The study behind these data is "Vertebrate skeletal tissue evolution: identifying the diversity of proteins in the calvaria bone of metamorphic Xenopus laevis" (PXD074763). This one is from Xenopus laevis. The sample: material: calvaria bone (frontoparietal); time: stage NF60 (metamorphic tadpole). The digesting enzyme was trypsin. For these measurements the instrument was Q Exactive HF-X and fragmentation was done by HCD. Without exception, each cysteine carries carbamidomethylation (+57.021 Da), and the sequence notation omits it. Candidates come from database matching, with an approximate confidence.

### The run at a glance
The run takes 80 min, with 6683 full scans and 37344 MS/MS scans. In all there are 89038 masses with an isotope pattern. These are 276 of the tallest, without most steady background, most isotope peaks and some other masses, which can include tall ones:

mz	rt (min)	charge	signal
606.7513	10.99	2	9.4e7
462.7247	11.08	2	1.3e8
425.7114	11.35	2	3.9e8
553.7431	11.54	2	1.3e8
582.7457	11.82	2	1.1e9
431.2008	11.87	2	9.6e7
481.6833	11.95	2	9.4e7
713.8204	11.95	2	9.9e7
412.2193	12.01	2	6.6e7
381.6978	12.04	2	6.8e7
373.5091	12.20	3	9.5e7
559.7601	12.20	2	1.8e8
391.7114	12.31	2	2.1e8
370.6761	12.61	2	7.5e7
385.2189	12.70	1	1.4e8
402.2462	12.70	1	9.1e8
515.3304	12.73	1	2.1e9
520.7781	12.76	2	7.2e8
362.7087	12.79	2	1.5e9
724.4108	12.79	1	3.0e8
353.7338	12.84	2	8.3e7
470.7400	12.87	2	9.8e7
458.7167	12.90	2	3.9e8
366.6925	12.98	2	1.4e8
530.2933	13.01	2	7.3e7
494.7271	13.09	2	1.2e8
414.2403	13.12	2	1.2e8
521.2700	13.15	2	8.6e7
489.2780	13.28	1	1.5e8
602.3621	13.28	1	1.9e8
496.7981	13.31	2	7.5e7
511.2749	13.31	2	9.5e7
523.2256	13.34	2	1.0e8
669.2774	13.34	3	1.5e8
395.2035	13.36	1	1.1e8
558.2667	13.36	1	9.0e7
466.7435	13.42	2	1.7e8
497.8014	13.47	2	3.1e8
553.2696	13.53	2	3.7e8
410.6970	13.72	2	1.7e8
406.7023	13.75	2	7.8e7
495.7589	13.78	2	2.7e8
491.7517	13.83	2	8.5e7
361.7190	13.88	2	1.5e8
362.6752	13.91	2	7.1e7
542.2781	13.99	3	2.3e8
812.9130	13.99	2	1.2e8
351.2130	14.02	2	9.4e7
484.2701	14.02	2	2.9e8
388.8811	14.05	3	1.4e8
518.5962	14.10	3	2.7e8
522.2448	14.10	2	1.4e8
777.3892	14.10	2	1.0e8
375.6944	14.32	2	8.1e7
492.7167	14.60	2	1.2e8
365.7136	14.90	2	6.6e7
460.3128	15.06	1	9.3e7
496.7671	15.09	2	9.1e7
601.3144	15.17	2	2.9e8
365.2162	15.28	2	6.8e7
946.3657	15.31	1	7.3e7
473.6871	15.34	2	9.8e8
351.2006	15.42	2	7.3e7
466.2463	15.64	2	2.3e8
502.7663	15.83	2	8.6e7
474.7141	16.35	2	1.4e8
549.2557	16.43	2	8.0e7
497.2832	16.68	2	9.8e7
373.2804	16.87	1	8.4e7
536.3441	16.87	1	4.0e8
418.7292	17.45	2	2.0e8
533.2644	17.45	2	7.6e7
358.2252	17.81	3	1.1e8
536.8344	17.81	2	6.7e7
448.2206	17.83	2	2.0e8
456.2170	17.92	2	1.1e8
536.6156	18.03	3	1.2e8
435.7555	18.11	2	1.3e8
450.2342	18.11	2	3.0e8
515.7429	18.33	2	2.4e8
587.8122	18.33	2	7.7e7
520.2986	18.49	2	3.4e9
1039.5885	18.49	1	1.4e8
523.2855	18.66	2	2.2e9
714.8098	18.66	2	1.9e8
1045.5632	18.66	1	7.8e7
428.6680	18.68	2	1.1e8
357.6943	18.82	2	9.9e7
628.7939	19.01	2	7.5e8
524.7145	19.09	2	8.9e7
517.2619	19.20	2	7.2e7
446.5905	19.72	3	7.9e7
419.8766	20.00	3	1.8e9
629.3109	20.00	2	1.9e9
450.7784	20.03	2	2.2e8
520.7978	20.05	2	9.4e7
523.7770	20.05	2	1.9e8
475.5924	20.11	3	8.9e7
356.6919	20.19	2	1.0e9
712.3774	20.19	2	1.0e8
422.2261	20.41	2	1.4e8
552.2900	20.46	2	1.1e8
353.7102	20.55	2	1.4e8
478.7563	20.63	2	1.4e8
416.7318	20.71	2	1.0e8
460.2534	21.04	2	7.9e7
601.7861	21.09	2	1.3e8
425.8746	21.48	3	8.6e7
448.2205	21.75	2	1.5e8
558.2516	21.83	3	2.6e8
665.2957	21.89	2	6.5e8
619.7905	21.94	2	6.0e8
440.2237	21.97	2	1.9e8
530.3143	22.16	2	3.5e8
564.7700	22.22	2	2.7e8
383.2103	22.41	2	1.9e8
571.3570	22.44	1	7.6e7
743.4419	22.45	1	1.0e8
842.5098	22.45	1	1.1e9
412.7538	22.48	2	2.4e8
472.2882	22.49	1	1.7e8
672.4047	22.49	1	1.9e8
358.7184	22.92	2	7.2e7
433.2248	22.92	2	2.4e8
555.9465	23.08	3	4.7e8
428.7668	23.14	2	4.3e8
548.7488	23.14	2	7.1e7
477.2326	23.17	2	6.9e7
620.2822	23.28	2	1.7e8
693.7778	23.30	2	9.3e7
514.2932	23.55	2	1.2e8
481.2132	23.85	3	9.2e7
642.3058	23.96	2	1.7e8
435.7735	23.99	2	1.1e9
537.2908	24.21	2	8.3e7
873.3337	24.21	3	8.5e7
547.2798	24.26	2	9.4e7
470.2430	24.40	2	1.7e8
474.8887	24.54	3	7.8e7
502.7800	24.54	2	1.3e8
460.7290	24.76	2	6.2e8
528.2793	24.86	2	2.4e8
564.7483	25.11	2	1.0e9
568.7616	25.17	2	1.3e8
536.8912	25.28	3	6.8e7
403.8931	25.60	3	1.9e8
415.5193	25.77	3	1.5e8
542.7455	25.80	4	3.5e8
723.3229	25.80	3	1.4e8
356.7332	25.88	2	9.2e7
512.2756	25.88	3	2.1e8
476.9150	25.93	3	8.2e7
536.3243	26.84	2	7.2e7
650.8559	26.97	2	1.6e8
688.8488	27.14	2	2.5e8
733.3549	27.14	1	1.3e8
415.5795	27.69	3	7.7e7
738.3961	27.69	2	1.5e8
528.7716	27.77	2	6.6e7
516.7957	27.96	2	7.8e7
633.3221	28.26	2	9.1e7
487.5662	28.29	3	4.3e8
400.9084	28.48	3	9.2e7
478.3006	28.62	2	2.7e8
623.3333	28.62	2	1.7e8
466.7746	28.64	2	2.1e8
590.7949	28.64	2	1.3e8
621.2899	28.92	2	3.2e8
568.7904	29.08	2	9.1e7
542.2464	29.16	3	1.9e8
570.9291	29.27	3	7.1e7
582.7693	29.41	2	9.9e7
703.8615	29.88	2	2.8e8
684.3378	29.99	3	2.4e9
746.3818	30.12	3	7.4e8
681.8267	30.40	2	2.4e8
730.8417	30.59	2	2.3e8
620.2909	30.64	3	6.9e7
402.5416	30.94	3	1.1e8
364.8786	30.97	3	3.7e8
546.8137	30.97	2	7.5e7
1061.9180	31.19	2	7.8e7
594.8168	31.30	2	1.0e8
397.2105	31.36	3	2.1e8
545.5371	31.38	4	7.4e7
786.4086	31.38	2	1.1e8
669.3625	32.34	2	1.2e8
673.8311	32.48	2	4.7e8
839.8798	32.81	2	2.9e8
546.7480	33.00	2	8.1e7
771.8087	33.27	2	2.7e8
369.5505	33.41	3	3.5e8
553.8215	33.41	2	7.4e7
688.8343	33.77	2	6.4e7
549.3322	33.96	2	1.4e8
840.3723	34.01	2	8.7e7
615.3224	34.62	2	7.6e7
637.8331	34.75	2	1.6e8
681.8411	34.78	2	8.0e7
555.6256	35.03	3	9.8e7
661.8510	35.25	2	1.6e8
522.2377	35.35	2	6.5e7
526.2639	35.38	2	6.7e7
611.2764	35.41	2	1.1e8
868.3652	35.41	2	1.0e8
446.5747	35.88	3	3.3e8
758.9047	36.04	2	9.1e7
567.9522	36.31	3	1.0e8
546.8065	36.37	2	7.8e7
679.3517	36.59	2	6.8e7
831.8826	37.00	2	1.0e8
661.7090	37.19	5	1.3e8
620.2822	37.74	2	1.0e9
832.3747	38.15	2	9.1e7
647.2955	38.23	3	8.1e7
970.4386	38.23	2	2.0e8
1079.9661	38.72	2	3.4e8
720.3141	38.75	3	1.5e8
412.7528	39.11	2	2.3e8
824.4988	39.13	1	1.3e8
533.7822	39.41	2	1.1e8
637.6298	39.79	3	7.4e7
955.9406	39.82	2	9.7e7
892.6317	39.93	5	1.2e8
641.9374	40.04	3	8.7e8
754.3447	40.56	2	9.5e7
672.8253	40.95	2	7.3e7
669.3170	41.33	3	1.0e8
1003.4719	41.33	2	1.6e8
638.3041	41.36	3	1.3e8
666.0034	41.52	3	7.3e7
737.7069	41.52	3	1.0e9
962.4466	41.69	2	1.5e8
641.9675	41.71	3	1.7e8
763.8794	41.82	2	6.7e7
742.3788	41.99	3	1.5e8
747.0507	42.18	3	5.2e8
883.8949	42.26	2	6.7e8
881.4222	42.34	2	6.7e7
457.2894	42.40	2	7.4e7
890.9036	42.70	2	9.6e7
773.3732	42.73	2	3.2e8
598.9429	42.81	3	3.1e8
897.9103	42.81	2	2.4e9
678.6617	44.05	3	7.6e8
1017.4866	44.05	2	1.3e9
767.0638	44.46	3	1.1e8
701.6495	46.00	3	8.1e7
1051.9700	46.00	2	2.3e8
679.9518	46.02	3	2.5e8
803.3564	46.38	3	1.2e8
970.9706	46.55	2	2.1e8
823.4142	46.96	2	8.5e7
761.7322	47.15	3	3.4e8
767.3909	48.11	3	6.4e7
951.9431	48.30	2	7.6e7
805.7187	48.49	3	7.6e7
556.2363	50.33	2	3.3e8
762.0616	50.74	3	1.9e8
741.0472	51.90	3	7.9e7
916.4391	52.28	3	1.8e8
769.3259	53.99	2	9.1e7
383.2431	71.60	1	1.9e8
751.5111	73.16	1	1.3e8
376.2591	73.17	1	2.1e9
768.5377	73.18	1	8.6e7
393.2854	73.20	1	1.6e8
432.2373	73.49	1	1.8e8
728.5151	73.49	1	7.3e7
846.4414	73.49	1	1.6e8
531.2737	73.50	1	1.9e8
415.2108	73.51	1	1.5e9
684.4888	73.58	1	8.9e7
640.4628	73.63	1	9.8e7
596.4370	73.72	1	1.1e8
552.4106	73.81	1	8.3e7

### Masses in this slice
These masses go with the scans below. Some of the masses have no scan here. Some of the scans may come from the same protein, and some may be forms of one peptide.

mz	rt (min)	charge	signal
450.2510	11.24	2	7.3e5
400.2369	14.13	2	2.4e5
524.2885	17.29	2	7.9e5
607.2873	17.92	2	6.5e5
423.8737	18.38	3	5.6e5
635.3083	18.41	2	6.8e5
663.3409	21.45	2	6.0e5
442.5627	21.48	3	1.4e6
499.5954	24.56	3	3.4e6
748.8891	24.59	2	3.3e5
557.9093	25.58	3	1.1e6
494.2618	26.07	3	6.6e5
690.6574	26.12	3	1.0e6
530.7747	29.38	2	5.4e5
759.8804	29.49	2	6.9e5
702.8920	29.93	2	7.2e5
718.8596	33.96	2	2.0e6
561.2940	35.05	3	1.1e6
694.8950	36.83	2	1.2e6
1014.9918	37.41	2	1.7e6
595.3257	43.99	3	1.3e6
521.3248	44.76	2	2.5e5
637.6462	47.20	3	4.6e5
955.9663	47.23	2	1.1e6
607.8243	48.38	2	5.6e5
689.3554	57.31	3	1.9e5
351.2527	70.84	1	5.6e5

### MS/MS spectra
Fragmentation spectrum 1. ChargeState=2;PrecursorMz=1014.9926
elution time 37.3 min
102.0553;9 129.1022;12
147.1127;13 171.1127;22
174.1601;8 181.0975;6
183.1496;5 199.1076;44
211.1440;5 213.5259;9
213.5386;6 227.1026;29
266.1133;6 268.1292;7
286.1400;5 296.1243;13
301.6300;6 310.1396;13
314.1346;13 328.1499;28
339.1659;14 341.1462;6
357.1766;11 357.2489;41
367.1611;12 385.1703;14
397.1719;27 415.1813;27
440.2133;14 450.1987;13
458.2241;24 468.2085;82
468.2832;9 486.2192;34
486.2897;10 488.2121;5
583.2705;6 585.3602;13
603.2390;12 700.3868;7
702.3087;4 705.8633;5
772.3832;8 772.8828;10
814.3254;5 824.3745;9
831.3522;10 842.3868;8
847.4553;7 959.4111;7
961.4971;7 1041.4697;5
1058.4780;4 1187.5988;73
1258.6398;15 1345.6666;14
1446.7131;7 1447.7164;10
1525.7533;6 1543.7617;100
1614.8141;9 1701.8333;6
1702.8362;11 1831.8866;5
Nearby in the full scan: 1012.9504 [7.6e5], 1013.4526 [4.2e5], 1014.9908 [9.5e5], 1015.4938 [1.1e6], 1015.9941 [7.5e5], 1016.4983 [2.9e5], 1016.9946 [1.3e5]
Assignment: TPESAPTSAPENFDVEPIK [0.75] or TPESAPTSAPENFDVEPLK [0.25]
Mass alone cannot separate the I and L versions.
From: Fibronectin type III domain-containing protein 1 (fndc1.L, A0A1L8G7K9)
Explained peaks, assuming the first: {"102.0553": "E immonium", "129.1022": "y(1)-H2O+", "147.1127": "y(1)+", "171.1127": "a(2)+", "181.0975": "b(2)-H2O+", "183.1496": "internal PI-CO", "199.1076": "b(2)+", "211.1440": "internal PI", "227.1026": "internal PE", "268.1292": "internal PTS-H2O", "286.1400": "internal PTS", "296.1243": "internal PES-H2O", "310.1396": "b(3)-H2O+", "314.1346": "internal PES", "328.1499": "b(3)+", "341.1462": "internal PEN", "357.1766": "internal SAPT", "357.2489": "y(3)+", "385.1703": "internal PESA", "397.1719": "b(4)-H2O+", "415.1813": "b(4)+", "458.2241": "a(5)+", "468.2085": "b(5)-H2O+", "468.2832": "y(4)-H2O+", "486.2192": "b(5)+", "486.2897": "y(4)+", "488.2121": "internal PENF", "583.2705": "b(6)+", "585.3602": "y(5)+", "603.2390": "internal PENFD", "700.3868": "y(6)+", "702.3087": "internal PENFDV", "772.3832": "y(14)++", "772.8828": "y(14)++ 13C", "824.3745": "b(9)-H2O+", "842.3868": "b(9)+", "847.4553": "y(7)+", "961.4971": "y(8)+", "1187.5988": "y(10)+", "1258.6398": "y(11)+", "1345.6666": "y(12)+", "1446.7131": "y(13)+", "1447.7164": "y(13)+ 13C", "1525.7533": "y(14)-H2O+", "1543.7617": "y(14)+", "1701.8333": "y(16)+", "1702.8362": "y(16)+ 13C"}

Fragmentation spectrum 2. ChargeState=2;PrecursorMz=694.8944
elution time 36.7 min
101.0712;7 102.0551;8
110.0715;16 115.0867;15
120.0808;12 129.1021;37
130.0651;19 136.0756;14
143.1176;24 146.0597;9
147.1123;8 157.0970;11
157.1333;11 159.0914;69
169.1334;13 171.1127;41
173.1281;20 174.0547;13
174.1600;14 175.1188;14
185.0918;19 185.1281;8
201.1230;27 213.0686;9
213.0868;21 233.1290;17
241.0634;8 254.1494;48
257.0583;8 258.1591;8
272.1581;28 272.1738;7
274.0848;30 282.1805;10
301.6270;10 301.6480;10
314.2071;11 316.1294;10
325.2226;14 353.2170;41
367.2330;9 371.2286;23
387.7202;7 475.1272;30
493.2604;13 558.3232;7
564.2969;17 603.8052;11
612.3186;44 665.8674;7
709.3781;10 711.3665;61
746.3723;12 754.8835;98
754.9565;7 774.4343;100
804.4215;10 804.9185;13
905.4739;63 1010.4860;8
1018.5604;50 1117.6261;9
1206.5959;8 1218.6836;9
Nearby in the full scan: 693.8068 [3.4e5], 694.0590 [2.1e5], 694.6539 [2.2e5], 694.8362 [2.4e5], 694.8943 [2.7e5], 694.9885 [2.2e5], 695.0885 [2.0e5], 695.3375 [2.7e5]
Assignment: AVTVIMPIASTASK [0.75] or AVTVIMPLASTASK [0.25]
Mass alone cannot separate the I and L versions.
From: Fibronectin type III domain-containing protein 1 (fndc1.L, A0A1L8G7K9)
Explained peaks, assuming the first: {"129.1021": "y(1)-H2O+", "143.1176": "a(2)+", "147.1123": "y(1)+", "171.1127": "b(2)+", "254.1494": "b(3)-H2O+", "272.1581": "b(3)+", "282.1805": "internal PIA", "314.2071": "internal TVI", "353.2170": "b(4)-H2O+", "371.2286": "b(4)+", "387.7202": "y(8)++", "493.2604": "y(5)+", "564.2969": "y(6)+", "774.4343": "y(8)+", "905.4739": "y(9)+", "1018.5604": "y(10)+", "1117.6261": "y(11)+", "1218.6836": "y(12)+"}

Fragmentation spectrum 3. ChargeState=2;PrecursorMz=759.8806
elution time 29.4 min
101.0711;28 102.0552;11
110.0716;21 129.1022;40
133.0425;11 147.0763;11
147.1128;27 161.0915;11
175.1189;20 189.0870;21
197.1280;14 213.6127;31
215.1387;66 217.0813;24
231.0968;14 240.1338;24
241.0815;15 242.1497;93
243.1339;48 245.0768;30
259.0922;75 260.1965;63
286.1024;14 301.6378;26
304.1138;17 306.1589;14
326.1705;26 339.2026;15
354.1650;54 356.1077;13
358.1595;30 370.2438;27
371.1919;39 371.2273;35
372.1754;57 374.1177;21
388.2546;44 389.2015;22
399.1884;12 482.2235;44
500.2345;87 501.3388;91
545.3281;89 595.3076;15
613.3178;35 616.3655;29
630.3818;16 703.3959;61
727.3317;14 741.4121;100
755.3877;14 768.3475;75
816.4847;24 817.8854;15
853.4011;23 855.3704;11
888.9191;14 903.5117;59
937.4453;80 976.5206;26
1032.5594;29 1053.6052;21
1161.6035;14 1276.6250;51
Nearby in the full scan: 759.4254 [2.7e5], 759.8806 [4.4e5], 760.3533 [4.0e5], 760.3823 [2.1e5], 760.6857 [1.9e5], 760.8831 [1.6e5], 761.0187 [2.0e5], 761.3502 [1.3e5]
Assignment: LEDEESLSAPSTLK [0.99]
From: Fibronectin type III domain-containing protein 1 (fndc1.L, A0A1L8G7K9)
Explained peaks: {"102.0552": "E immonium", "129.1022": "y(1)-H2O+", "147.1128": "y(1)+", "215.1387": "a(2)+", "243.1339": "b(2)+", "260.1965": "y(2)+", "356.1077": "internal EDE-H2O", "358.1595": "b(3)+", "374.1177": "internal EDE", "545.3281": "y(5)+", "616.3655": "y(6)+", "703.3959": "y(7)+", "816.4847": "y(8)+", "903.5117": "y(9)+", "1032.5594": "y(10)+", "1161.6035": "y(11)+", "1276.6250": "y(12)+"}

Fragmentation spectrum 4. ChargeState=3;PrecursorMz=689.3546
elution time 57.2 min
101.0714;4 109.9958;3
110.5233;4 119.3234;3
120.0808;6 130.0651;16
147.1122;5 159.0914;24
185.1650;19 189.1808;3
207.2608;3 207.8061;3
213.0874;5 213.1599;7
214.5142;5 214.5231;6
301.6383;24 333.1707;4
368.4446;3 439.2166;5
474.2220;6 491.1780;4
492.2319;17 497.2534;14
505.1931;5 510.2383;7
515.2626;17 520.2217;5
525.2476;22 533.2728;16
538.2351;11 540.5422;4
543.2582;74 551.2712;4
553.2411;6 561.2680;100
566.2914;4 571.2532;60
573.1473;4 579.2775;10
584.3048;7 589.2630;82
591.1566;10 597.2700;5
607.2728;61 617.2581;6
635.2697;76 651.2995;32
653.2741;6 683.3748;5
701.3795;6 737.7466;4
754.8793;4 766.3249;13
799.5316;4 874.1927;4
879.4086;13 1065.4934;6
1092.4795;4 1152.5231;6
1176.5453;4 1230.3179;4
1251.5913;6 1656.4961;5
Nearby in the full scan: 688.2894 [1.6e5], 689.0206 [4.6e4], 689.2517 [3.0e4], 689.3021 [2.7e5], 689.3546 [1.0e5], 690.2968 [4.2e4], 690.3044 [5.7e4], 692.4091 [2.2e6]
Assignment: VISSQSVLVSWIDPDYEK at M+1 [0.99]
From: Fibronectin type III domain-containing protein 1 (fndc1.L, A0A1L8G7K9)
Explained peaks: {"101.0714": "Q immonium", "147.1122": "y(1)+", "159.0914": "W immonium", "185.1650": "a(2)+", "213.1599": "b(2)+", "439.2166": "y(3)+", "584.3048": "b(6)-H2O+", "651.2995": "y(5)+", "683.3748": "b(7)-H2O+", "701.3795": "b(7)+", "766.3249": "y(6)+", "879.4086": "y(7)+", "1065.4934": "y(8)+", "1152.5231": "y(9)+", "1251.5913": "y(10)+"}

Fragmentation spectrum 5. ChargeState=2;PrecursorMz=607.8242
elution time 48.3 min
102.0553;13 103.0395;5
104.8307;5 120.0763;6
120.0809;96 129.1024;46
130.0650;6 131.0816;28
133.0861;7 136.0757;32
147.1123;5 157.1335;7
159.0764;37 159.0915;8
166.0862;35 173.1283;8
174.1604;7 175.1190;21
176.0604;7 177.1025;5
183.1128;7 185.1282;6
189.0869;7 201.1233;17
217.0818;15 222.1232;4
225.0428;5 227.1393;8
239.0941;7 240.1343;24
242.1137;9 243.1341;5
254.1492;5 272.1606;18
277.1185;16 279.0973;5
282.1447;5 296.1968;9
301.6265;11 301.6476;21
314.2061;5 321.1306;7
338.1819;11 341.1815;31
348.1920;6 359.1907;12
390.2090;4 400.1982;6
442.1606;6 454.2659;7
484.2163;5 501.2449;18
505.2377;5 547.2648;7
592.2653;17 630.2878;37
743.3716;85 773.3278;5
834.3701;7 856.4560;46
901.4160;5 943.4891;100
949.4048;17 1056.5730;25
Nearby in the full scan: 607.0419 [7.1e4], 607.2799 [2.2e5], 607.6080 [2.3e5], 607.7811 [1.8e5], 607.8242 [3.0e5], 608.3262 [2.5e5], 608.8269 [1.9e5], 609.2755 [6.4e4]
Assignment: SALSILEYYR [0.99]
From: Fibronectin type III domain-containing protein 1 (fndc1.L, A0A1L8G7K9)
Explained peaks: {"102.0553": "E immonium", "131.0816": "a(2)+", "136.0757": "Y immonium", "157.1335": "internal AL-CO", "159.0764": "b(2)+", "173.1283": "internal LS-CO", "175.1190": "y(1)+", "183.1128": "internal LS-H2O", "185.1282": "internal AL", "201.1233": "internal LS", "243.1341": "internal LE", "254.1492": "b(3)-H2O+", "272.1606": "b(3)+", "296.1968": "internal LSI-H2O", "314.2061": "internal LSI", "338.1819": "y(2)+", "341.1815": "b(4)-H2O+", "359.1907": "b(4)+", "454.2659": "b(5)-H2O+", "484.2163": "y(3)-NH3+", "501.2449": "y(3)+", "630.2878": "y(4)+", "743.3716": "y(5)+", "856.4560": "y(6)+", "943.4891": "y(7)+", "1056.5730": "y(8)+"}

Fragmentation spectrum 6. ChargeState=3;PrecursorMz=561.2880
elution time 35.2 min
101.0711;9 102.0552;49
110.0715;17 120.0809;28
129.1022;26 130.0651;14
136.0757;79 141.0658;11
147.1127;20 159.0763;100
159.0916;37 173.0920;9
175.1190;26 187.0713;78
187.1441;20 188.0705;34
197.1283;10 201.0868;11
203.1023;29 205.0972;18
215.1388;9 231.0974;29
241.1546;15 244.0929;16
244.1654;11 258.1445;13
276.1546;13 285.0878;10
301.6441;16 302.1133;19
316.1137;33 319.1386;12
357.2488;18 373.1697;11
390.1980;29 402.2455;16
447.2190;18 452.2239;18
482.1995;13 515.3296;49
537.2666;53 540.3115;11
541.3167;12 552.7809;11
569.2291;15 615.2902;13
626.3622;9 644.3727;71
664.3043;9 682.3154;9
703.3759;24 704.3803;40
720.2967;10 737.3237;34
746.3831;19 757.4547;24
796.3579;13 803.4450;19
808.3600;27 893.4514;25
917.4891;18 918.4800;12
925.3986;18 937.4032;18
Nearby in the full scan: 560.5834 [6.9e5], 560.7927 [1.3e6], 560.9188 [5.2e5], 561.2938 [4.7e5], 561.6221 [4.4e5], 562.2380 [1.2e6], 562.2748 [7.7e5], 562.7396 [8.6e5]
Assignment: TDHQSLNELELNLR [0.99]
From: Fibronectin type III domain-containing protein 1 (fndc1.L, A0A1L8G7K9)
Explained peaks: {"101.0711": "Q immonium", "102.0552": "E immonium", "110.0715": "H immonium", "175.1190": "y(1)+", "402.2455": "y(3)+", "482.1995": "b(4)+", "515.3296": "y(4)+", "569.2291": "b(5)+", "626.3622": "y(5)-H2O+", "644.3727": "y(5)+", "664.3043": "b(6)-H2O+", "682.3154": "b(6)+", "757.4547": "y(6)+", "796.3579": "b(7)+", "925.3986": "b(8)+"}
Probably co-isolated: TEFWLGNEK (2+, m/z 562.27): y(1)+ 147.1127, b(2)+ 231.0974, y(2)+ 276.1546, y(3)+ 390.1980, y(4)+ 447.2190, y(6)+ 746.3831, y(7)+ 893.4514

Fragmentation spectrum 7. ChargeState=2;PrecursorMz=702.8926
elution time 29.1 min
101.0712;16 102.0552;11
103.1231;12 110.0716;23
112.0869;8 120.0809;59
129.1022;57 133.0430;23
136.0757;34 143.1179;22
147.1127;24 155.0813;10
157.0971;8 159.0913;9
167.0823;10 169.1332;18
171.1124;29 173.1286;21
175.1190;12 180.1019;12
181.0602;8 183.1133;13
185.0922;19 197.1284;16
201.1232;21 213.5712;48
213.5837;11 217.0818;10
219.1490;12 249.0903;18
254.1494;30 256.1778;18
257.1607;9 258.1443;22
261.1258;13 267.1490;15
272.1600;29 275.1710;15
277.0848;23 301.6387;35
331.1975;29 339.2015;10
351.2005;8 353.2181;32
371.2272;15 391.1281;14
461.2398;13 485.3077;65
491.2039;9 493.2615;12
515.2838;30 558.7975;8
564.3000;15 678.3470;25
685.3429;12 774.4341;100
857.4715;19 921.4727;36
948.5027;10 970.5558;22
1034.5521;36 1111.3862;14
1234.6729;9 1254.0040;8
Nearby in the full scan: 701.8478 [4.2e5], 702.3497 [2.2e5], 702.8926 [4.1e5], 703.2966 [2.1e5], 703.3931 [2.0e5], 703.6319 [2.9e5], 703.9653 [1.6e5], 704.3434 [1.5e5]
Assignment: AVTVIM(ox)PIASTASK [0.75] or AVTVIM(ox)PLASTASK [0.25]
Mass alone cannot separate the I and L versions.
From: Fibronectin type III domain-containing protein 1 (fndc1.L, A0A1L8G7K9)
Explained peaks, assuming the first: {"129.1022": "y(1)-H2O+", "143.1179": "a(2)+", "147.1127": "y(1)+", "171.1124": "b(2)+", "254.1494": "b(3)-H2O+", "272.1600": "b(3)+", "353.2181": "b(4)-H2O+", "371.2272": "b(4)+", "461.2398": "y(9)++", "493.2615": "y(5)+", "558.7975": "y(11)-NH3++", "564.3000": "y(6)+", "774.4341": "y(8)+", "857.4715": "y(9)-CH4SO+", "921.4727": "y(9)+", "970.5558": "y(10)-CH4SO+", "1034.5521": "y(10)+", "1234.6729": "y(12)+"}

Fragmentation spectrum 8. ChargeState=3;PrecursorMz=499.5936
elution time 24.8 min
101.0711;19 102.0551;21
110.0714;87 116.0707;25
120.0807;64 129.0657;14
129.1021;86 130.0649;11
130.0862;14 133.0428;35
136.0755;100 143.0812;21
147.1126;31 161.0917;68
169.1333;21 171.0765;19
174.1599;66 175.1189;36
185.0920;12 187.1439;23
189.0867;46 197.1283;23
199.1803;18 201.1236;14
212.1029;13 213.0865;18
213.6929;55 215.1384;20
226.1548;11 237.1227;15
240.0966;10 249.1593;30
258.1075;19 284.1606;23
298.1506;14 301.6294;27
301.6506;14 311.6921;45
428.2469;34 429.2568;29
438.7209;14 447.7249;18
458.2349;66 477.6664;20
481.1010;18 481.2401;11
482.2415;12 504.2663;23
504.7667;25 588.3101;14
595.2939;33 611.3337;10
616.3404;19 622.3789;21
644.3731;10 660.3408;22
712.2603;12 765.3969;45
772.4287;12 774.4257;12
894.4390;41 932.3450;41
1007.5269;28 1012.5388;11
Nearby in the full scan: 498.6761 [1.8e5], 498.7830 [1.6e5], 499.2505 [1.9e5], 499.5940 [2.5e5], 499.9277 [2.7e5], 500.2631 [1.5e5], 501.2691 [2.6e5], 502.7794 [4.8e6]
Assignment: TSSTIIEGLHPGER [0.99]
From: Fibronectin type III domain-containing protein 1 (fndc1.L, A0A1L8G7K9)
Explained peaks: {"102.0551": "E immonium", "110.0714": "H immonium", "161.0917": "a(2)+", "171.0765": "b(2)-H2O+", "175.1189": "y(1)+", "189.0867": "b(2)+", "258.1075": "b(3)-H2O+", "298.1506": "y(5)++", "438.7209": "y(8)-H2O++", "447.7249": "y(8)++", "458.2349": "y(4)+", "504.2663": "y(9)++", "504.7667": "y(9)++ 13C", "588.3101": "b(12)-H2O++", "595.2939": "y(5)+", "611.3337": "y(11)++", "765.3969": "y(7)+", "894.4390": "y(8)+", "1007.5269": "y(9)+"}

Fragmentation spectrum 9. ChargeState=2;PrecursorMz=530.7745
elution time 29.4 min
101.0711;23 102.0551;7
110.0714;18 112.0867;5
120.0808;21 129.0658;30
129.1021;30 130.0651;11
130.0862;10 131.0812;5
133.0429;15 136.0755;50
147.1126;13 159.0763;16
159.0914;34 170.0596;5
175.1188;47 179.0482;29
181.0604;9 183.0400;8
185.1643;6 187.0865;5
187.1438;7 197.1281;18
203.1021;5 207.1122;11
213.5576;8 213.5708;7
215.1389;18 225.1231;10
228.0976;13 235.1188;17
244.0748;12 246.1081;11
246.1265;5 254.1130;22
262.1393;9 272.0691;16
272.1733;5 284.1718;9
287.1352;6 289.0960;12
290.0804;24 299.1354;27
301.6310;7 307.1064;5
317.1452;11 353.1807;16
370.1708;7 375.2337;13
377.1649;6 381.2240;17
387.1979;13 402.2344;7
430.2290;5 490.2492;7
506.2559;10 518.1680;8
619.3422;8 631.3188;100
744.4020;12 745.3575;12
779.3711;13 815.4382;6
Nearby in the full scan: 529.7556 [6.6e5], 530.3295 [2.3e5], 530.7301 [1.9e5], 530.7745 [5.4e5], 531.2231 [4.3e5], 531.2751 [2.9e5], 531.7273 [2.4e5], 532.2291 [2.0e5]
Assignment: TGSALPFPDR [0.99]
From: Fibronectin type III domain-containing protein 1 (fndc1.L, A0A1L8G7K9)
Explained peaks: {"112.0867": "R-NH3 immonium", "120.0808": "F immonium", "131.0812": "a(2)+", "159.0763": "b(2)+", "175.1188": "y(1)+", "228.0976": "b(3)-H2O+", "246.1081": "b(3)+", "299.1354": "b(4)-H2O+", "317.1452": "b(4)+", "370.1708": "y(3)-NH3+", "387.1979": "y(3)+", "402.2344": "a(5)+", "430.2290": "b(5)+", "631.3188": "y(5)+", "744.4020": "y(6)+", "815.4382": "y(7)+"}

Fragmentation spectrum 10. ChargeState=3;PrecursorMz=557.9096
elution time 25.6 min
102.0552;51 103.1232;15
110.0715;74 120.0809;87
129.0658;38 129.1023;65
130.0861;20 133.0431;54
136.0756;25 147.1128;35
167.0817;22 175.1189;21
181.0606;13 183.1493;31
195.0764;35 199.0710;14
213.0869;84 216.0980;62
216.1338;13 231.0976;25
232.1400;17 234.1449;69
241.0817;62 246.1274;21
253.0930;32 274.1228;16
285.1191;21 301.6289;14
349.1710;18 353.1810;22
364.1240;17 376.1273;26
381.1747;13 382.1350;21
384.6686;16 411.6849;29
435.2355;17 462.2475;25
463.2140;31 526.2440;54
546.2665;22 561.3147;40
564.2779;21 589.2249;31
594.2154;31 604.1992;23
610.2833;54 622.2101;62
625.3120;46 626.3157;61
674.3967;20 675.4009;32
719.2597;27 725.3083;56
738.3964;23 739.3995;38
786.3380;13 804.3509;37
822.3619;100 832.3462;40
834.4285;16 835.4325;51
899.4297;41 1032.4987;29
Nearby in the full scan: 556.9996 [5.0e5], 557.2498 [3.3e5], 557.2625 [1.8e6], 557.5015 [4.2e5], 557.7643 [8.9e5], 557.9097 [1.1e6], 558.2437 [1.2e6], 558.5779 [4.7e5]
Assignment: EEEDHPLPDFNDSK [0.99]
From: Fibronectin type III domain-containing protein 1 (fndc1.L, A0A1L8G7K9)
Explained peaks: {"102.0552": "a(1)+", "110.0715": "H immonium", "120.0809": "F immonium", "129.1023": "y(1)-H2O+", "130.0861": "y(1)-NH3+", "147.1128": "y(1)+", "213.0869": "internal PD", "216.1338": "y(2)-H2O+", "231.0976": "a(2)+", "234.1449": "y(2)+", "241.0817": "b(2)-H2O+", "253.0930": "internal DH", "349.1710": "y(3)+", "364.1240": "internal EDH-H2O", "382.1350": "internal EDH", "411.6849": "y(7)++", "463.2140": "y(4)+", "589.2249": "internal PDFND", "610.2833": "y(5)+", "622.2101": "b(5)-H2O+", "719.2597": "b(6)-H2O+", "725.3083": "y(6)+", "804.3509": "y(7)-H2O+", "822.3619": "y(7)+", "832.3462": "b(7)-H2O+", "1032.4987": "y(9)+"}
Probably co-isolated: TNCLVFM(ox)GR (2+, m/z 557.26): y(1)+ 175.1189, b(2)+ 216.0980, y(2)+ 232.1400, b(3)+ 376.1273, y(4)+ 526.2440, y(5)+ 625.3120, y(6)+ 738.3964

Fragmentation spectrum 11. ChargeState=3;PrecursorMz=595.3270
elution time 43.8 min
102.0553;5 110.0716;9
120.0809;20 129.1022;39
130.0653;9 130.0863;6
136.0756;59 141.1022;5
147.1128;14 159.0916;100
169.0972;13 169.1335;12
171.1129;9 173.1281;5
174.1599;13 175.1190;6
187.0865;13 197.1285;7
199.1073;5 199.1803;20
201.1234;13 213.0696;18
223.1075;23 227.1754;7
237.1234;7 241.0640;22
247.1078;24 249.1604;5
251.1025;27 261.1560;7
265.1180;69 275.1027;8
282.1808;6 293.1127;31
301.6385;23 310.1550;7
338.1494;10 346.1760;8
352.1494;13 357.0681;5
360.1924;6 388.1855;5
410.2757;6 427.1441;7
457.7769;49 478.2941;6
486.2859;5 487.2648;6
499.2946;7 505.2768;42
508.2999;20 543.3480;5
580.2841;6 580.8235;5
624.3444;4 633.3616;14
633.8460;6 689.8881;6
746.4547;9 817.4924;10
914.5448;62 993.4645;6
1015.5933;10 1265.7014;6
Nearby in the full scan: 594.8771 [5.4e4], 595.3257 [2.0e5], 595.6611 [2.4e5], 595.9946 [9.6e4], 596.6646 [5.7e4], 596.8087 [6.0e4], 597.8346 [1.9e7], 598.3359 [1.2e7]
Assignment: EYIISYTPALKPFGGK [0.99]
From: Fibronectin type III domain-containing protein 1 (fndc1.L, A0A1L8G7K9)
Explained peaks: {"102.0553": "a(1)+", "120.0809": "F immonium", "129.1022": "y(1)-H2O+", "130.0863": "y(1)-NH3+", "136.0756": "Y immonium", "141.1022": "internal PA-CO", "147.1128": "y(1)+", "169.0972": "internal PA", "171.1129": "internal TP-CO", "173.1281": "internal IS-CO", "199.1073": "internal TP", "199.1803": "internal II-CO", "201.1234": "internal IS", "223.1075": "internal SY-CO", "227.1754": "internal II", "251.1025": "internal SY", "261.1560": "y(3)+", "265.1180": "a(2)+", "275.1027": "b(2)-H2O+", "282.1808": "internal PAL", "293.1127": "b(2)+", "352.1494": "internal SYT", "388.1855": "b(3)-H2O+", "410.2757": "internal PALK", "457.7769": "y(9)++", "499.2946": "y(10)-H2O++", "505.2768": "y(5)+", "508.2999": "y(10)++", "580.8235": "y(11)-H2O++", "624.3444": "y(12)-H2O++", "689.8881": "y(13)++", "746.4547": "y(7)+", "817.4924": "y(8)+", "914.5448": "y(9)+", "1015.5933": "y(10)+"}

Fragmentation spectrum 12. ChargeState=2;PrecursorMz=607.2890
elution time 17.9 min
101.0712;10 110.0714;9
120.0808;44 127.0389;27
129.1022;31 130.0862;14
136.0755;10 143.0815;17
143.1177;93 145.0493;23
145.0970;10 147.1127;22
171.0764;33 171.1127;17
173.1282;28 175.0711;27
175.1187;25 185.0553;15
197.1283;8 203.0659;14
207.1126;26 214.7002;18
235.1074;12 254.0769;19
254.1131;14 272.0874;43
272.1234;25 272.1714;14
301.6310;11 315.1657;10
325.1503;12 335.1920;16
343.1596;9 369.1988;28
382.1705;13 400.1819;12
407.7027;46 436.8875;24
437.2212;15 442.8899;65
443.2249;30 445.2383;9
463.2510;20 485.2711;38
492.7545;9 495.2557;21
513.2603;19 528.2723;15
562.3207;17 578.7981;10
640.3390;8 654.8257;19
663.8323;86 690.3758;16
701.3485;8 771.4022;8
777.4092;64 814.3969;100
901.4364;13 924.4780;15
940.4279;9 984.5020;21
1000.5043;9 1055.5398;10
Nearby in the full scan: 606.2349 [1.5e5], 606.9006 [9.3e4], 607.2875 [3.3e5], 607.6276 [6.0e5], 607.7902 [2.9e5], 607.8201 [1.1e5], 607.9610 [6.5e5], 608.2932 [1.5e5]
Assignment: DSSFSQVQSTK [0.99]
From: Fibronectin type III domain-containing protein 1 (fndc1.L, A0A1L8G7K9)
Explained peaks: {"101.0712": "Q immonium", "120.0808": "F immonium", "129.1022": "y(1)-H2O+", "130.0862": "y(1)-NH3+", "147.1127": "y(1)+", "175.0711": "a(2)+", "185.0553": "b(2)-H2O+", "203.0659": "b(2)+", "272.0874": "b(3)-H2O+", "315.1657": "internal SQV", "335.1920": "y(3)+", "443.2249": "internal SQVQ", "445.2383": "y(4)-H2O+", "463.2510": "y(4)+", "562.3207": "y(5)+", "690.3758": "y(6)+", "777.4092": "y(7)+", "924.4780": "y(8)+"}

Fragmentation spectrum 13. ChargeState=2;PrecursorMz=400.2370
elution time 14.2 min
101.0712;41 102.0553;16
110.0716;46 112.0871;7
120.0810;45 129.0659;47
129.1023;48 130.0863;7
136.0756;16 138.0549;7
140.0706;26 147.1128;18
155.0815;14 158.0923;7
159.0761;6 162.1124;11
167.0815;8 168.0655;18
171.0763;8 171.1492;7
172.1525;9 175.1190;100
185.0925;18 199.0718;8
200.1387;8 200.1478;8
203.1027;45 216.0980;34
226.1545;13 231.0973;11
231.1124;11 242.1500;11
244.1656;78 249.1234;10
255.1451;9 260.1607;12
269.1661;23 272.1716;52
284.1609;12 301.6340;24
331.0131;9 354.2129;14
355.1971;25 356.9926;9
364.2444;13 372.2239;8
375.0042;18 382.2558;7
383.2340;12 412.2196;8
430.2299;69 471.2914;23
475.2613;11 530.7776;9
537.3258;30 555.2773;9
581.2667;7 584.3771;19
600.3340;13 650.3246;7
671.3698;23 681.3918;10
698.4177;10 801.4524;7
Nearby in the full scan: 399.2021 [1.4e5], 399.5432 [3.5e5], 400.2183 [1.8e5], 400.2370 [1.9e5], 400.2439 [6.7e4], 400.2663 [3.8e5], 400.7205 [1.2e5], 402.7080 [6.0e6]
Assignment: TNIVQPK [0.99]
From: Fibronectin type III domain-containing protein 1 (fndc1.L, A0A1L8G7K9)
Explained peaks: {"101.0712": "Q immonium", "129.1023": "y(1)-H2O+", "130.0863": "y(1)-NH3+", "147.1128": "y(1)+", "199.0718": "b(2)-NH3+", "216.0980": "b(2)+", "226.1545": "y(2)-H2O+", "244.1656": "y(2)+", "354.2129": "y(3)-H2O+", "355.1971": "y(3)-NH3+", "372.2239": "y(3)+", "471.2914": "y(4)+", "584.3771": "y(5)+", "681.3918": "y(6)-NH3+", "698.4177": "y(6)+"}

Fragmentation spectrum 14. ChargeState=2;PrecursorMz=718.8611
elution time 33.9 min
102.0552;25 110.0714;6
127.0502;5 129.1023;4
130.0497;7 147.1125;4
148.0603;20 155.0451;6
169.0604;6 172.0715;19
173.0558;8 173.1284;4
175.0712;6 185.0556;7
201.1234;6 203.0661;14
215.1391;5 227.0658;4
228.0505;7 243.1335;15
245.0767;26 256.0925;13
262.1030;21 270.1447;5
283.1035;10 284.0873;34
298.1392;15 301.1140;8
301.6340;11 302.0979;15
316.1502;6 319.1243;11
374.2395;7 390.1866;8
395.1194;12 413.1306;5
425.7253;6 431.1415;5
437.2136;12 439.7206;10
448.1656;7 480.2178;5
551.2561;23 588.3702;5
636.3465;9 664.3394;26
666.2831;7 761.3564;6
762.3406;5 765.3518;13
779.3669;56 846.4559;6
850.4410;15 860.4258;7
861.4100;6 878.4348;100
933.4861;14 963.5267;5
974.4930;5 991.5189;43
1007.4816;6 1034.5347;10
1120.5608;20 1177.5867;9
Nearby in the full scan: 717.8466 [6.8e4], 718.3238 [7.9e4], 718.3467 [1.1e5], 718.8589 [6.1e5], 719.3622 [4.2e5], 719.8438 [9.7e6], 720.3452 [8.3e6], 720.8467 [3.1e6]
Assignment: DSLSTSEETLNLK [0.90]
From: Fibronectin type III domain-containing protein 1 (fndc1.L, A0A1L8G7K9)
Explained peaks: {"102.0552": "E immonium", "129.1023": "y(1)-H2O+", "147.1125": "y(1)+", "175.0712": "a(2)+", "185.0556": "b(2)-H2O+", "203.0661": "b(2)+", "298.1392": "b(3)-H2O+", "316.1502": "b(3)+", "374.2395": "y(3)+", "588.3702": "y(5)+", "846.4559": "y(7)+", "933.4861": "y(8)+", "1034.5347": "y(9)+"}

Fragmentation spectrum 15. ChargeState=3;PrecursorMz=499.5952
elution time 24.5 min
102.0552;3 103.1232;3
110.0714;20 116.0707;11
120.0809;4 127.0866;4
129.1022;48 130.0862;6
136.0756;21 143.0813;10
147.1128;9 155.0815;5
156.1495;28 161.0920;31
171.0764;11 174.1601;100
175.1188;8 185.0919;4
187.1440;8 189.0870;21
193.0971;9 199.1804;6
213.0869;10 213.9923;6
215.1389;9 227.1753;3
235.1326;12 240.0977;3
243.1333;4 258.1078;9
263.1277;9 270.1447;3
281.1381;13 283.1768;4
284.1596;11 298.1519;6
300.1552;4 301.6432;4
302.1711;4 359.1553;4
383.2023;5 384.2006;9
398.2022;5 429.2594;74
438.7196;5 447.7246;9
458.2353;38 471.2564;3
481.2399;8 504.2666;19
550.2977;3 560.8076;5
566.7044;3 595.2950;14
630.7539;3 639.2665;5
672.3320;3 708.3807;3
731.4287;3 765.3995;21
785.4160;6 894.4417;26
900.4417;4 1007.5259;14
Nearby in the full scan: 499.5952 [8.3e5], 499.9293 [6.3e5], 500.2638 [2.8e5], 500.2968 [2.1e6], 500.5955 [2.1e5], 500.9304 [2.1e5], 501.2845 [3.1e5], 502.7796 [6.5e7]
Same precursor as scan 8 and at about the same time. Shared peaks include scan 8's y(4)+, y(5)+, y(5)++, y(7)+, y(8)+, y(8)++, y(9)+ and y(9)++.
Assignment: TSSTIIEGLHPGER [0.99]
From: Fibronectin type III domain-containing protein 1 (fndc1.L, A0A1L8G7K9)
Explained peaks: {"102.0552": "E immonium", "110.0714": "H immonium", "161.0920": "a(2)+", "171.0764": "b(2)-H2O+", "175.1188": "y(1)+", "189.0870": "b(2)+", "258.1078": "b(3)-H2O+", "284.1596": "internal STI-H2O", "298.1519": "y(5)++", "300.1552": "internal IEG", "302.1711": "internal STI", "359.1553": "b(4)-H2O+", "383.2023": "y(7)++", "438.7196": "y(8)-H2O++", "447.7246": "y(8)++", "458.2353": "y(4)+", "504.2666": "y(9)++", "560.8076": "y(10)++", "595.2950": "y(5)+", "708.3807": "y(6)+", "765.3995": "y(7)+", "894.4417": "y(8)+", "1007.5259": "y(9)+"}

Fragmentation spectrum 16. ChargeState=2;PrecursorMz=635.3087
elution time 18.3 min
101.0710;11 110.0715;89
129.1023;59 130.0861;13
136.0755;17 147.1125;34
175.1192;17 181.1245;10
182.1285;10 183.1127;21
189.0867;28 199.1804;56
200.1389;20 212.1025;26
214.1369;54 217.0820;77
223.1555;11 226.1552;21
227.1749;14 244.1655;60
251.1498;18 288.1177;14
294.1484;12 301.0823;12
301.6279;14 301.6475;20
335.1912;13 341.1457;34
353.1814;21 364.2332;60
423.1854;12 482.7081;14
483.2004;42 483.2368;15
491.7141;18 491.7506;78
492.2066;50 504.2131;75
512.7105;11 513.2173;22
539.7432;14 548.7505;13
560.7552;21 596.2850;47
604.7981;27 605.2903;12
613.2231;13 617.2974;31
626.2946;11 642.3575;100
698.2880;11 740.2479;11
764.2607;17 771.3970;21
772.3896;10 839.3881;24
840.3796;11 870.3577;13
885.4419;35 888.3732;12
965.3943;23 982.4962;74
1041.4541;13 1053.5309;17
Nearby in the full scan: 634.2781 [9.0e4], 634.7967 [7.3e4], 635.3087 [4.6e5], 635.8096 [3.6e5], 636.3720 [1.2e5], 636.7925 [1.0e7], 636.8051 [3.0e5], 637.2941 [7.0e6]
Assignment: SEAPNEPEQLR [0.90]
From: Heterogeneous nuclear ribonucleoproteins A1 homolog (hnrnpa1, P17130)
Explained peaks: {"101.0710": "Q immonium", "175.1192": "y(1)+", "189.0867": "a(2)+", "217.0820": "b(2)+", "288.1177": "b(3)+", "341.1457": "internal PNE", "483.2368": "y(8)-NH3++", "491.7506": "y(8)++", "626.2946": "precursor-H2O++", "642.3575": "y(5)+", "771.3970": "y(6)+", "885.4419": "y(7)+", "982.4962": "y(8)+", "1053.5309": "y(9)+"}

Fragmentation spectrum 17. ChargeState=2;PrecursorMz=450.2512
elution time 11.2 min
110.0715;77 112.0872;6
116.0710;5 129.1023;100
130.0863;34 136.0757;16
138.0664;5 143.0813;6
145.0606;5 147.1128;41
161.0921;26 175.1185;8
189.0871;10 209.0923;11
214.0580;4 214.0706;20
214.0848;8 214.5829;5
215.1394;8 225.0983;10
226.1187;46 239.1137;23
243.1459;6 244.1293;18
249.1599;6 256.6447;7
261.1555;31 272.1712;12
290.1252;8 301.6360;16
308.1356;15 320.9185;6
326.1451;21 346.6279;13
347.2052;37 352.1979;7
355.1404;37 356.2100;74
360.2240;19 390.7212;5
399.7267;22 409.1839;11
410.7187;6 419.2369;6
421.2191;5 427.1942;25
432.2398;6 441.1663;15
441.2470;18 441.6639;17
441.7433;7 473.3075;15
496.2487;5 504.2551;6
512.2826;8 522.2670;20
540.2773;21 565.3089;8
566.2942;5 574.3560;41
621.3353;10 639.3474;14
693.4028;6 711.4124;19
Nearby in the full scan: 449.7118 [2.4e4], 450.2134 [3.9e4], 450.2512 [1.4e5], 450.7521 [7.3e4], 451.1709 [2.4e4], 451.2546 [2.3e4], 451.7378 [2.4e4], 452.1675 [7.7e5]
Assignment: TSHTIVNK [0.99]
From: Fibronectin type III domain-containing protein 1 (fndc1.L, A0A1L8G7K9)
Explained peaks: {"110.0715": "H immonium", "129.1023": "y(1)-H2O+", "130.0863": "y(1)-NH3+", "147.1128": "y(1)+", "161.0921": "a(2)+", "189.0871": "b(2)+", "215.1394": "internal TI", "225.0983": "internal SH", "239.1137": "internal HT", "243.1459": "y(2)-H2O+", "244.1293": "y(2)-NH3+", "261.1555": "y(2)+", "308.1356": "b(3)-H2O+", "326.1451": "b(3)+", "347.2052": "y(6)-H2O++", "352.1979": "internal HTI", "356.2100": "y(6)++", "360.2240": "y(3)+", "390.7212": "y(7)-H2O++", "399.7267": "y(7)++", "409.1839": "b(4)-H2O+", "427.1942": "b(4)+", "441.2470": "precursor-H2O++", "473.3075": "y(4)+", "512.2826": "a(5)+", "522.2670": "b(5)-H2O+", "540.2773": "b(5)+", "574.3560": "y(5)+", "621.3353": "b(6)-H2O+", "639.3474": "b(6)+", "693.4028": "y(6)-H2O+", "711.4124": "y(6)+"}

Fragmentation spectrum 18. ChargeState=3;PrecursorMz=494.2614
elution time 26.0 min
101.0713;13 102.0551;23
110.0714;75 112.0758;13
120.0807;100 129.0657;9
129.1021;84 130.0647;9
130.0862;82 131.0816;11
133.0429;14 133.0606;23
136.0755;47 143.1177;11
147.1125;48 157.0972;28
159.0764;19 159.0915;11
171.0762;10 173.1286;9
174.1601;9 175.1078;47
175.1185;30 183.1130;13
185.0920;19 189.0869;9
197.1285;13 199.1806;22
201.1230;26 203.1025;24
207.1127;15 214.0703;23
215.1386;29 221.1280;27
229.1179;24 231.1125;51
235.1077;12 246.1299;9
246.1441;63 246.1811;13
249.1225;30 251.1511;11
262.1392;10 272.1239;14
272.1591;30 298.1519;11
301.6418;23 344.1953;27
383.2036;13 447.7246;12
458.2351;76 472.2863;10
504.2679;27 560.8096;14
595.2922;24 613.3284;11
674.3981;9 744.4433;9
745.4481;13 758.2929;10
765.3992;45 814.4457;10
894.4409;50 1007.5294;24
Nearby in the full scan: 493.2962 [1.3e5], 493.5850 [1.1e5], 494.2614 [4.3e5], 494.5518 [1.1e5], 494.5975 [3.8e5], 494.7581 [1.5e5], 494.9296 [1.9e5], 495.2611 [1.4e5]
Assignment: TTSAIIEGLHPGER [0.99]
From: a variant or close relative of Fibronectin type III domain-containing protein 1 (fndc1.L, A0A1L8G7K9)
Explained peaks: {"102.0551": "E immonium", "110.0714": "H immonium", "175.1078": "a(2)+", "175.1185": "y(1)+", "185.0920": "b(2)-H2O+", "203.1025": "b(2)+", "262.1392": "a(3)+", "272.1239": "b(3)-H2O+", "272.1591": "internal SAI", "298.1519": "y(5)++", "383.2036": "y(7)++", "447.7246": "y(8)++", "458.2351": "y(4)+", "504.2679": "y(9)++", "560.8096": "b(11)++", "595.2922": "y(5)+", "765.3992": "y(7)+", "894.4409": "y(8)+", "1007.5294": "y(9)+"}

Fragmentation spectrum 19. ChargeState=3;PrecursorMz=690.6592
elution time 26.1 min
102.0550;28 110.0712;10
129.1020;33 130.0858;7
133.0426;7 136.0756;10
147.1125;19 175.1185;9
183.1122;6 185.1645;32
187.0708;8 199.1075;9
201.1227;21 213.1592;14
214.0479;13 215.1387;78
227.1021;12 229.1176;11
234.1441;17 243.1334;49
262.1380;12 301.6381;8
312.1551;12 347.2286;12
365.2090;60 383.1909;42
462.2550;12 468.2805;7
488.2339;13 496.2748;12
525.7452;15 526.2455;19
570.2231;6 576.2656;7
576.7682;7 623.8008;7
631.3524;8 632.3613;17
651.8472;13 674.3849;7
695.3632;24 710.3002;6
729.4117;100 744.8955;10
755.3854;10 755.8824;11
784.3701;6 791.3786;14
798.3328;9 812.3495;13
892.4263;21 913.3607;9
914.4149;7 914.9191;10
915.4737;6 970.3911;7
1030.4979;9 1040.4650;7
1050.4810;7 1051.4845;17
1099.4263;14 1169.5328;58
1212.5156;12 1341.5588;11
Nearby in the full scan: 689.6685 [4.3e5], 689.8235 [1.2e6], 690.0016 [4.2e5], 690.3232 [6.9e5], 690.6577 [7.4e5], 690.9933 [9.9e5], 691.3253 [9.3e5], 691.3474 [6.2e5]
Assignment: IESSSHGNIDDGEPGLDISK [0.99]
From: Fibronectin type III domain-containing protein 1 (fndc1.L, A0A1L8G7K9)
Explained peaks: {"102.0550": "E immonium", "110.0712": "H immonium", "129.1020": "y(1)-H2O+", "130.0858": "y(1)-NH3+", "147.1125": "y(1)+", "183.1122": "internal IS-H2O", "187.0708": "internal GE", "199.1075": "internal EP-CO", "201.1227": "internal IS", "215.1387": "a(2)+", "227.1021": "internal EP", "229.1176": "internal ID", "234.1441": "y(2)+", "243.1334": "b(2)+", "312.1551": "b(3)-H2O+", "347.2286": "y(3)+", "365.2090": "y(7)++", "383.1909": "internal PGLD", "462.2550": "y(4)+", "496.2748": "internal PGLDI", "632.3613": "y(6)+", "729.4117": "y(7)+", "812.3495": "b(8)+", "914.4149": "y(18)++", "914.9191": "y(18)++ 13C", "915.4737": "y(9)+", "1030.4979": "y(10)+", "1040.4650": "b(10)+", "1212.5156": "b(12)+", "1341.5588": "b(13)+"}

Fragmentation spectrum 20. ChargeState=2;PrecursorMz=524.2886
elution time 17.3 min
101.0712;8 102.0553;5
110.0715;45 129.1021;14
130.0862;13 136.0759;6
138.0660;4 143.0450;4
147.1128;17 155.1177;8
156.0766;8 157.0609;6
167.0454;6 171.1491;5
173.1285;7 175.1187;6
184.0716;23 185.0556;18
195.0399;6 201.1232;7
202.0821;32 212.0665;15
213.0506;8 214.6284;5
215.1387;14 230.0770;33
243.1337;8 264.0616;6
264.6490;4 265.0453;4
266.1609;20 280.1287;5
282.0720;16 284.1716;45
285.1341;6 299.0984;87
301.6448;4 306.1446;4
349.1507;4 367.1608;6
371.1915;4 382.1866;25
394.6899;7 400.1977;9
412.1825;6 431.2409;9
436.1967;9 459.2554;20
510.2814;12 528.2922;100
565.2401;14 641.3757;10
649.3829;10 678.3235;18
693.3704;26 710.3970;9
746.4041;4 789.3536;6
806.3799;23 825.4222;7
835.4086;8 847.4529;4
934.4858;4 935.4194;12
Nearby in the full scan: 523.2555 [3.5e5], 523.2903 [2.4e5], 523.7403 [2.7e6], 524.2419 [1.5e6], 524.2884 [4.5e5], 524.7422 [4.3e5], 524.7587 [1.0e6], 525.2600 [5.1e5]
Assignment: ISTSSIPSQK [0.90]
From: Fibronectin type III domain-containing protein 1 (fndc1.L, A0A1L8G7K9)
Explained peaks: {"101.0712": "Q immonium", "129.1021": "y(1)-H2O+", "130.0862": "y(1)-NH3+", "147.1128": "y(1)+", "173.1285": "a(2)+", "201.1232": "b(2)+", "371.1915": "b(4)-H2O+", "459.2554": "y(4)+", "746.4041": "y(7)+", "847.4529": "y(8)+", "934.4858": "y(9)+"}
Probably co-isolated: IEQLECTR (2+, m/z 524.76): y(1)+ 175.1187, b(2)+ 243.1337, y(3)+ 436.1967, y(4)+ 565.2401, y(5)+ 678.3235, y(6)+ 806.3799, y(7)+ 935.4194

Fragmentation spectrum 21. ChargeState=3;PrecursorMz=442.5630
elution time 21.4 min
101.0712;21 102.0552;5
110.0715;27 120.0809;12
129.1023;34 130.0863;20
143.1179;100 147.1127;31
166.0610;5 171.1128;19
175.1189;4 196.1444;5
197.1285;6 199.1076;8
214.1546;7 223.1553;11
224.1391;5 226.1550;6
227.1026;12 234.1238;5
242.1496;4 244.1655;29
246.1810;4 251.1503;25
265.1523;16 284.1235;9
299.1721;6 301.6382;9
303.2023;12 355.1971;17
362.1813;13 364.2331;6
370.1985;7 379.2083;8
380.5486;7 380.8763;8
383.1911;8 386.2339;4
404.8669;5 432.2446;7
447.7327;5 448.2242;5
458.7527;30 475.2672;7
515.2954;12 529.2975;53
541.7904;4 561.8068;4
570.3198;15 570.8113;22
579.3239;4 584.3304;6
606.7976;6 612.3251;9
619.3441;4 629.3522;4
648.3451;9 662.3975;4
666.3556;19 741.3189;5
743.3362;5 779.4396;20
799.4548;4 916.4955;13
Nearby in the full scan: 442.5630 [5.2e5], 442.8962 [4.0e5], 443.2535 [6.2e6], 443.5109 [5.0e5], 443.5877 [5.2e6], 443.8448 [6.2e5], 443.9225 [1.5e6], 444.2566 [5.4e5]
Assignment: IPEETHFVEPK [0.90]
From: Fibronectin type III domain-containing protein 1 (fndc1.L, A0A1L8G7K9)
Explained peaks: {"102.0552": "E immonium", "110.0715": "H immonium", "120.0809": "F immonium", "129.1023": "y(1)-H2O+", "130.0863": "y(1)-NH3+", "147.1127": "y(1)+", "226.1550": "y(2)-H2O+", "244.1655": "y(2)+", "355.1971": "y(3)-H2O+", "370.1985": "y(6)-NH3++", "404.8669": "y(10)+++", "606.7976": "y(10)++", "619.3441": "y(5)+"}

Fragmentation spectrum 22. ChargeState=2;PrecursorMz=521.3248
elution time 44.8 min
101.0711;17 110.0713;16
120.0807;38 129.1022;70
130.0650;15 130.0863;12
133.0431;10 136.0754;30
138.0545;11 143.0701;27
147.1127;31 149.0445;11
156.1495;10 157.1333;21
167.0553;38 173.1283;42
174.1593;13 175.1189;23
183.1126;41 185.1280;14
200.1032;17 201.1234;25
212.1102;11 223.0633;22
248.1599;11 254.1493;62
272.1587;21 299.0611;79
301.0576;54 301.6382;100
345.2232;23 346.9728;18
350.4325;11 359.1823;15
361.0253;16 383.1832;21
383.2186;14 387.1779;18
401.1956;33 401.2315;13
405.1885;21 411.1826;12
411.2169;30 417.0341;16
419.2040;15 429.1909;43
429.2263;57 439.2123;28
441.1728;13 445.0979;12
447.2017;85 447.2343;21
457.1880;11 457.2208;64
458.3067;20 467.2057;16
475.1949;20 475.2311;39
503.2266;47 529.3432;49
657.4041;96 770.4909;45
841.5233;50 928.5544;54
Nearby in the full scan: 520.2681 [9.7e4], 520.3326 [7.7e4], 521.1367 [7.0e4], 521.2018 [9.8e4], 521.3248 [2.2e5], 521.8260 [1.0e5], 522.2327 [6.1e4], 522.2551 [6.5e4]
Assignment: LSALQALGLR [0.99]
From: Fibronectin type III domain-containing protein 1 (fndc1.L, A0A1L8G7K9)
Explained peaks: {"101.0711": "Q immonium", "173.1283": "a(2)+", "175.1189": "y(1)+", "183.1126": "b(2)-H2O+", "201.1234": "b(2)+", "254.1493": "b(3)-H2O+", "272.1587": "b(3)+", "345.2232": "y(3)+", "458.3067": "y(4)+", "529.3432": "y(5)+", "657.4041": "y(6)+", "770.4909": "y(7)+", "841.5233": "y(8)+", "928.5544": "y(9)+"}

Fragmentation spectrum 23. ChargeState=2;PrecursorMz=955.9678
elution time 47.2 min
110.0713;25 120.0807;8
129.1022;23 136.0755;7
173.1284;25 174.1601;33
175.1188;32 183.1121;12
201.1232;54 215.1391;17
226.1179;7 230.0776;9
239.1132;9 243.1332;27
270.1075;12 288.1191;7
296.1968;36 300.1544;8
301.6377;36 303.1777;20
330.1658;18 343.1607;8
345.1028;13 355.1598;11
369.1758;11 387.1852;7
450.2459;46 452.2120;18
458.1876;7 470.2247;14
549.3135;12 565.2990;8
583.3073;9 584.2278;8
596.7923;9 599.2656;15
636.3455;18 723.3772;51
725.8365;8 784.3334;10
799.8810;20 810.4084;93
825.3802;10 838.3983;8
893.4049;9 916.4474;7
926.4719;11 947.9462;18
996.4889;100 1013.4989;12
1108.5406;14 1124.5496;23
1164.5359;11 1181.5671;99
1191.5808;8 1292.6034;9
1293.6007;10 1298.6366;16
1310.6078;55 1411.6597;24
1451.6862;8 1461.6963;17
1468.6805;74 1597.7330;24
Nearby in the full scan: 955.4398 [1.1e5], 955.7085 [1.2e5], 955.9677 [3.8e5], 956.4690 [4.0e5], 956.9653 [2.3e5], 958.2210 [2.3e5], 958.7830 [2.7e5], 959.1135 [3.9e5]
Assignment: ISLEGTEGQWSSSVFQR [0.99]
From: Fibronectin type III domain-containing protein 1 (fndc1.L, A0A1L8G7K9)
Explained peaks: {"120.0807": "F immonium", "173.1284": "a(2)+", "175.1188": "y(1)+", "183.1121": "b(2)-H2O+", "201.1232": "b(2)+", "215.1391": "internal LE-CO", "243.1332": "internal LE", "270.1075": "internal EGT-H2O", "288.1191": "internal EGT", "296.1968": "b(3)-H2O+", "300.1544": "internal LEG", "303.1777": "y(2)+", "330.1658": "internal SLE", "387.1852": "internal SLEG", "450.2459": "y(3)+", "549.3135": "y(4)+", "583.3073": "b(6)-H2O+", "636.3455": "y(5)+", "723.3772": "y(6)+", "725.8365": "y(13)-H2O++", "810.4084": "y(7)+", "996.4889": "y(8)+", "1124.5496": "y(9)+", "1164.5359": "y(10)-NH3+", "1181.5671": "y(10)+", "1292.6034": "y(11)-H2O+", "1293.6007": "y(11)-H2O+ 13C", "1310.6078": "y(11)+", "1411.6597": "y(12)+", "1461.6963": "b(14)+", "1468.6805": "y(13)+", "1597.7330": "y(14)+"}

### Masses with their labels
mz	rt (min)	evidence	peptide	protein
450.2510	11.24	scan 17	TSHTIVNK	fndc1.L
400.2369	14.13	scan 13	TNIVQPK	fndc1.L
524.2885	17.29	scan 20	ISTSSIPSQK	fndc1.L
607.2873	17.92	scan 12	DSSFSQVQSTK	fndc1.L
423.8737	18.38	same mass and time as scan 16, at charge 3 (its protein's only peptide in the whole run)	SEAPNEPEQLR	hnrnpa1 (rests on one peptide)
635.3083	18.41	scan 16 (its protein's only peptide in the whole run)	SEAPNEPEQLR	hnrnpa1 (rests on one peptide)
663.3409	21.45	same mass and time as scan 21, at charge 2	IPEETHFVEPK	fndc1.L
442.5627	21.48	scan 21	IPEETHFVEPK	fndc1.L
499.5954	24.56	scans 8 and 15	TSSTIIEGLHPGER	fndc1.L
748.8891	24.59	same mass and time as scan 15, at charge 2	TSSTIIEGLHPGER	fndc1.L
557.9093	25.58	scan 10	EEEDHPLPDFNDSK	fndc1.L
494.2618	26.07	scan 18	TTSAIIEGLHPGER	a variant or close relative of fndc1.L
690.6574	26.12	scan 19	IESSSHGNIDDGEPGLDISK	fndc1.L
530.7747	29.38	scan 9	TGSALPFPDR	fndc1.L
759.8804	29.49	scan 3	LEDEESLSAPSTLK	fndc1.L
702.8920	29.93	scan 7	AVTVIM(ox)PIASTASK (I or L uncertain)	fndc1.L
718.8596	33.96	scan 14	DSLSTSEETLNLK	fndc1.L
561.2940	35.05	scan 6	TDHQSLNELELNLR	fndc1.L
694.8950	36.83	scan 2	AVTVIMPIASTASK (I or L uncertain)	fndc1.L
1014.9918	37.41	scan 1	TPESAPTSAPENFDVEPIK (I or L uncertain)	fndc1.L
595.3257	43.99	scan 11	EYIISYTPALKPFGGK	fndc1.L
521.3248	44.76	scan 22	LSALQALGLR	fndc1.L
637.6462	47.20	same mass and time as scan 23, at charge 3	ISLEGTEGQWSSSVFQR	fndc1.L
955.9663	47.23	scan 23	ISLEGTEGQWSSSVFQR	fndc1.L
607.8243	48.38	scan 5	SALSILEYYR	fndc1.L
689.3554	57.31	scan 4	VISSQSVLVSWIDPDYEK at M+1	fndc1.L
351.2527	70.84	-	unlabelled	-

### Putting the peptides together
- Scans 1, 2, 3, 4, 5, 6, 7, 8, 9, 10, 11, 12, 13, 14, 15, 17, 18, 19, 20, 21, 22 and 23: 20 peptides of Fibronectin type III domain-containing protein 1 (fndc1.L, A0A1L8G7K9) or of its close relatives.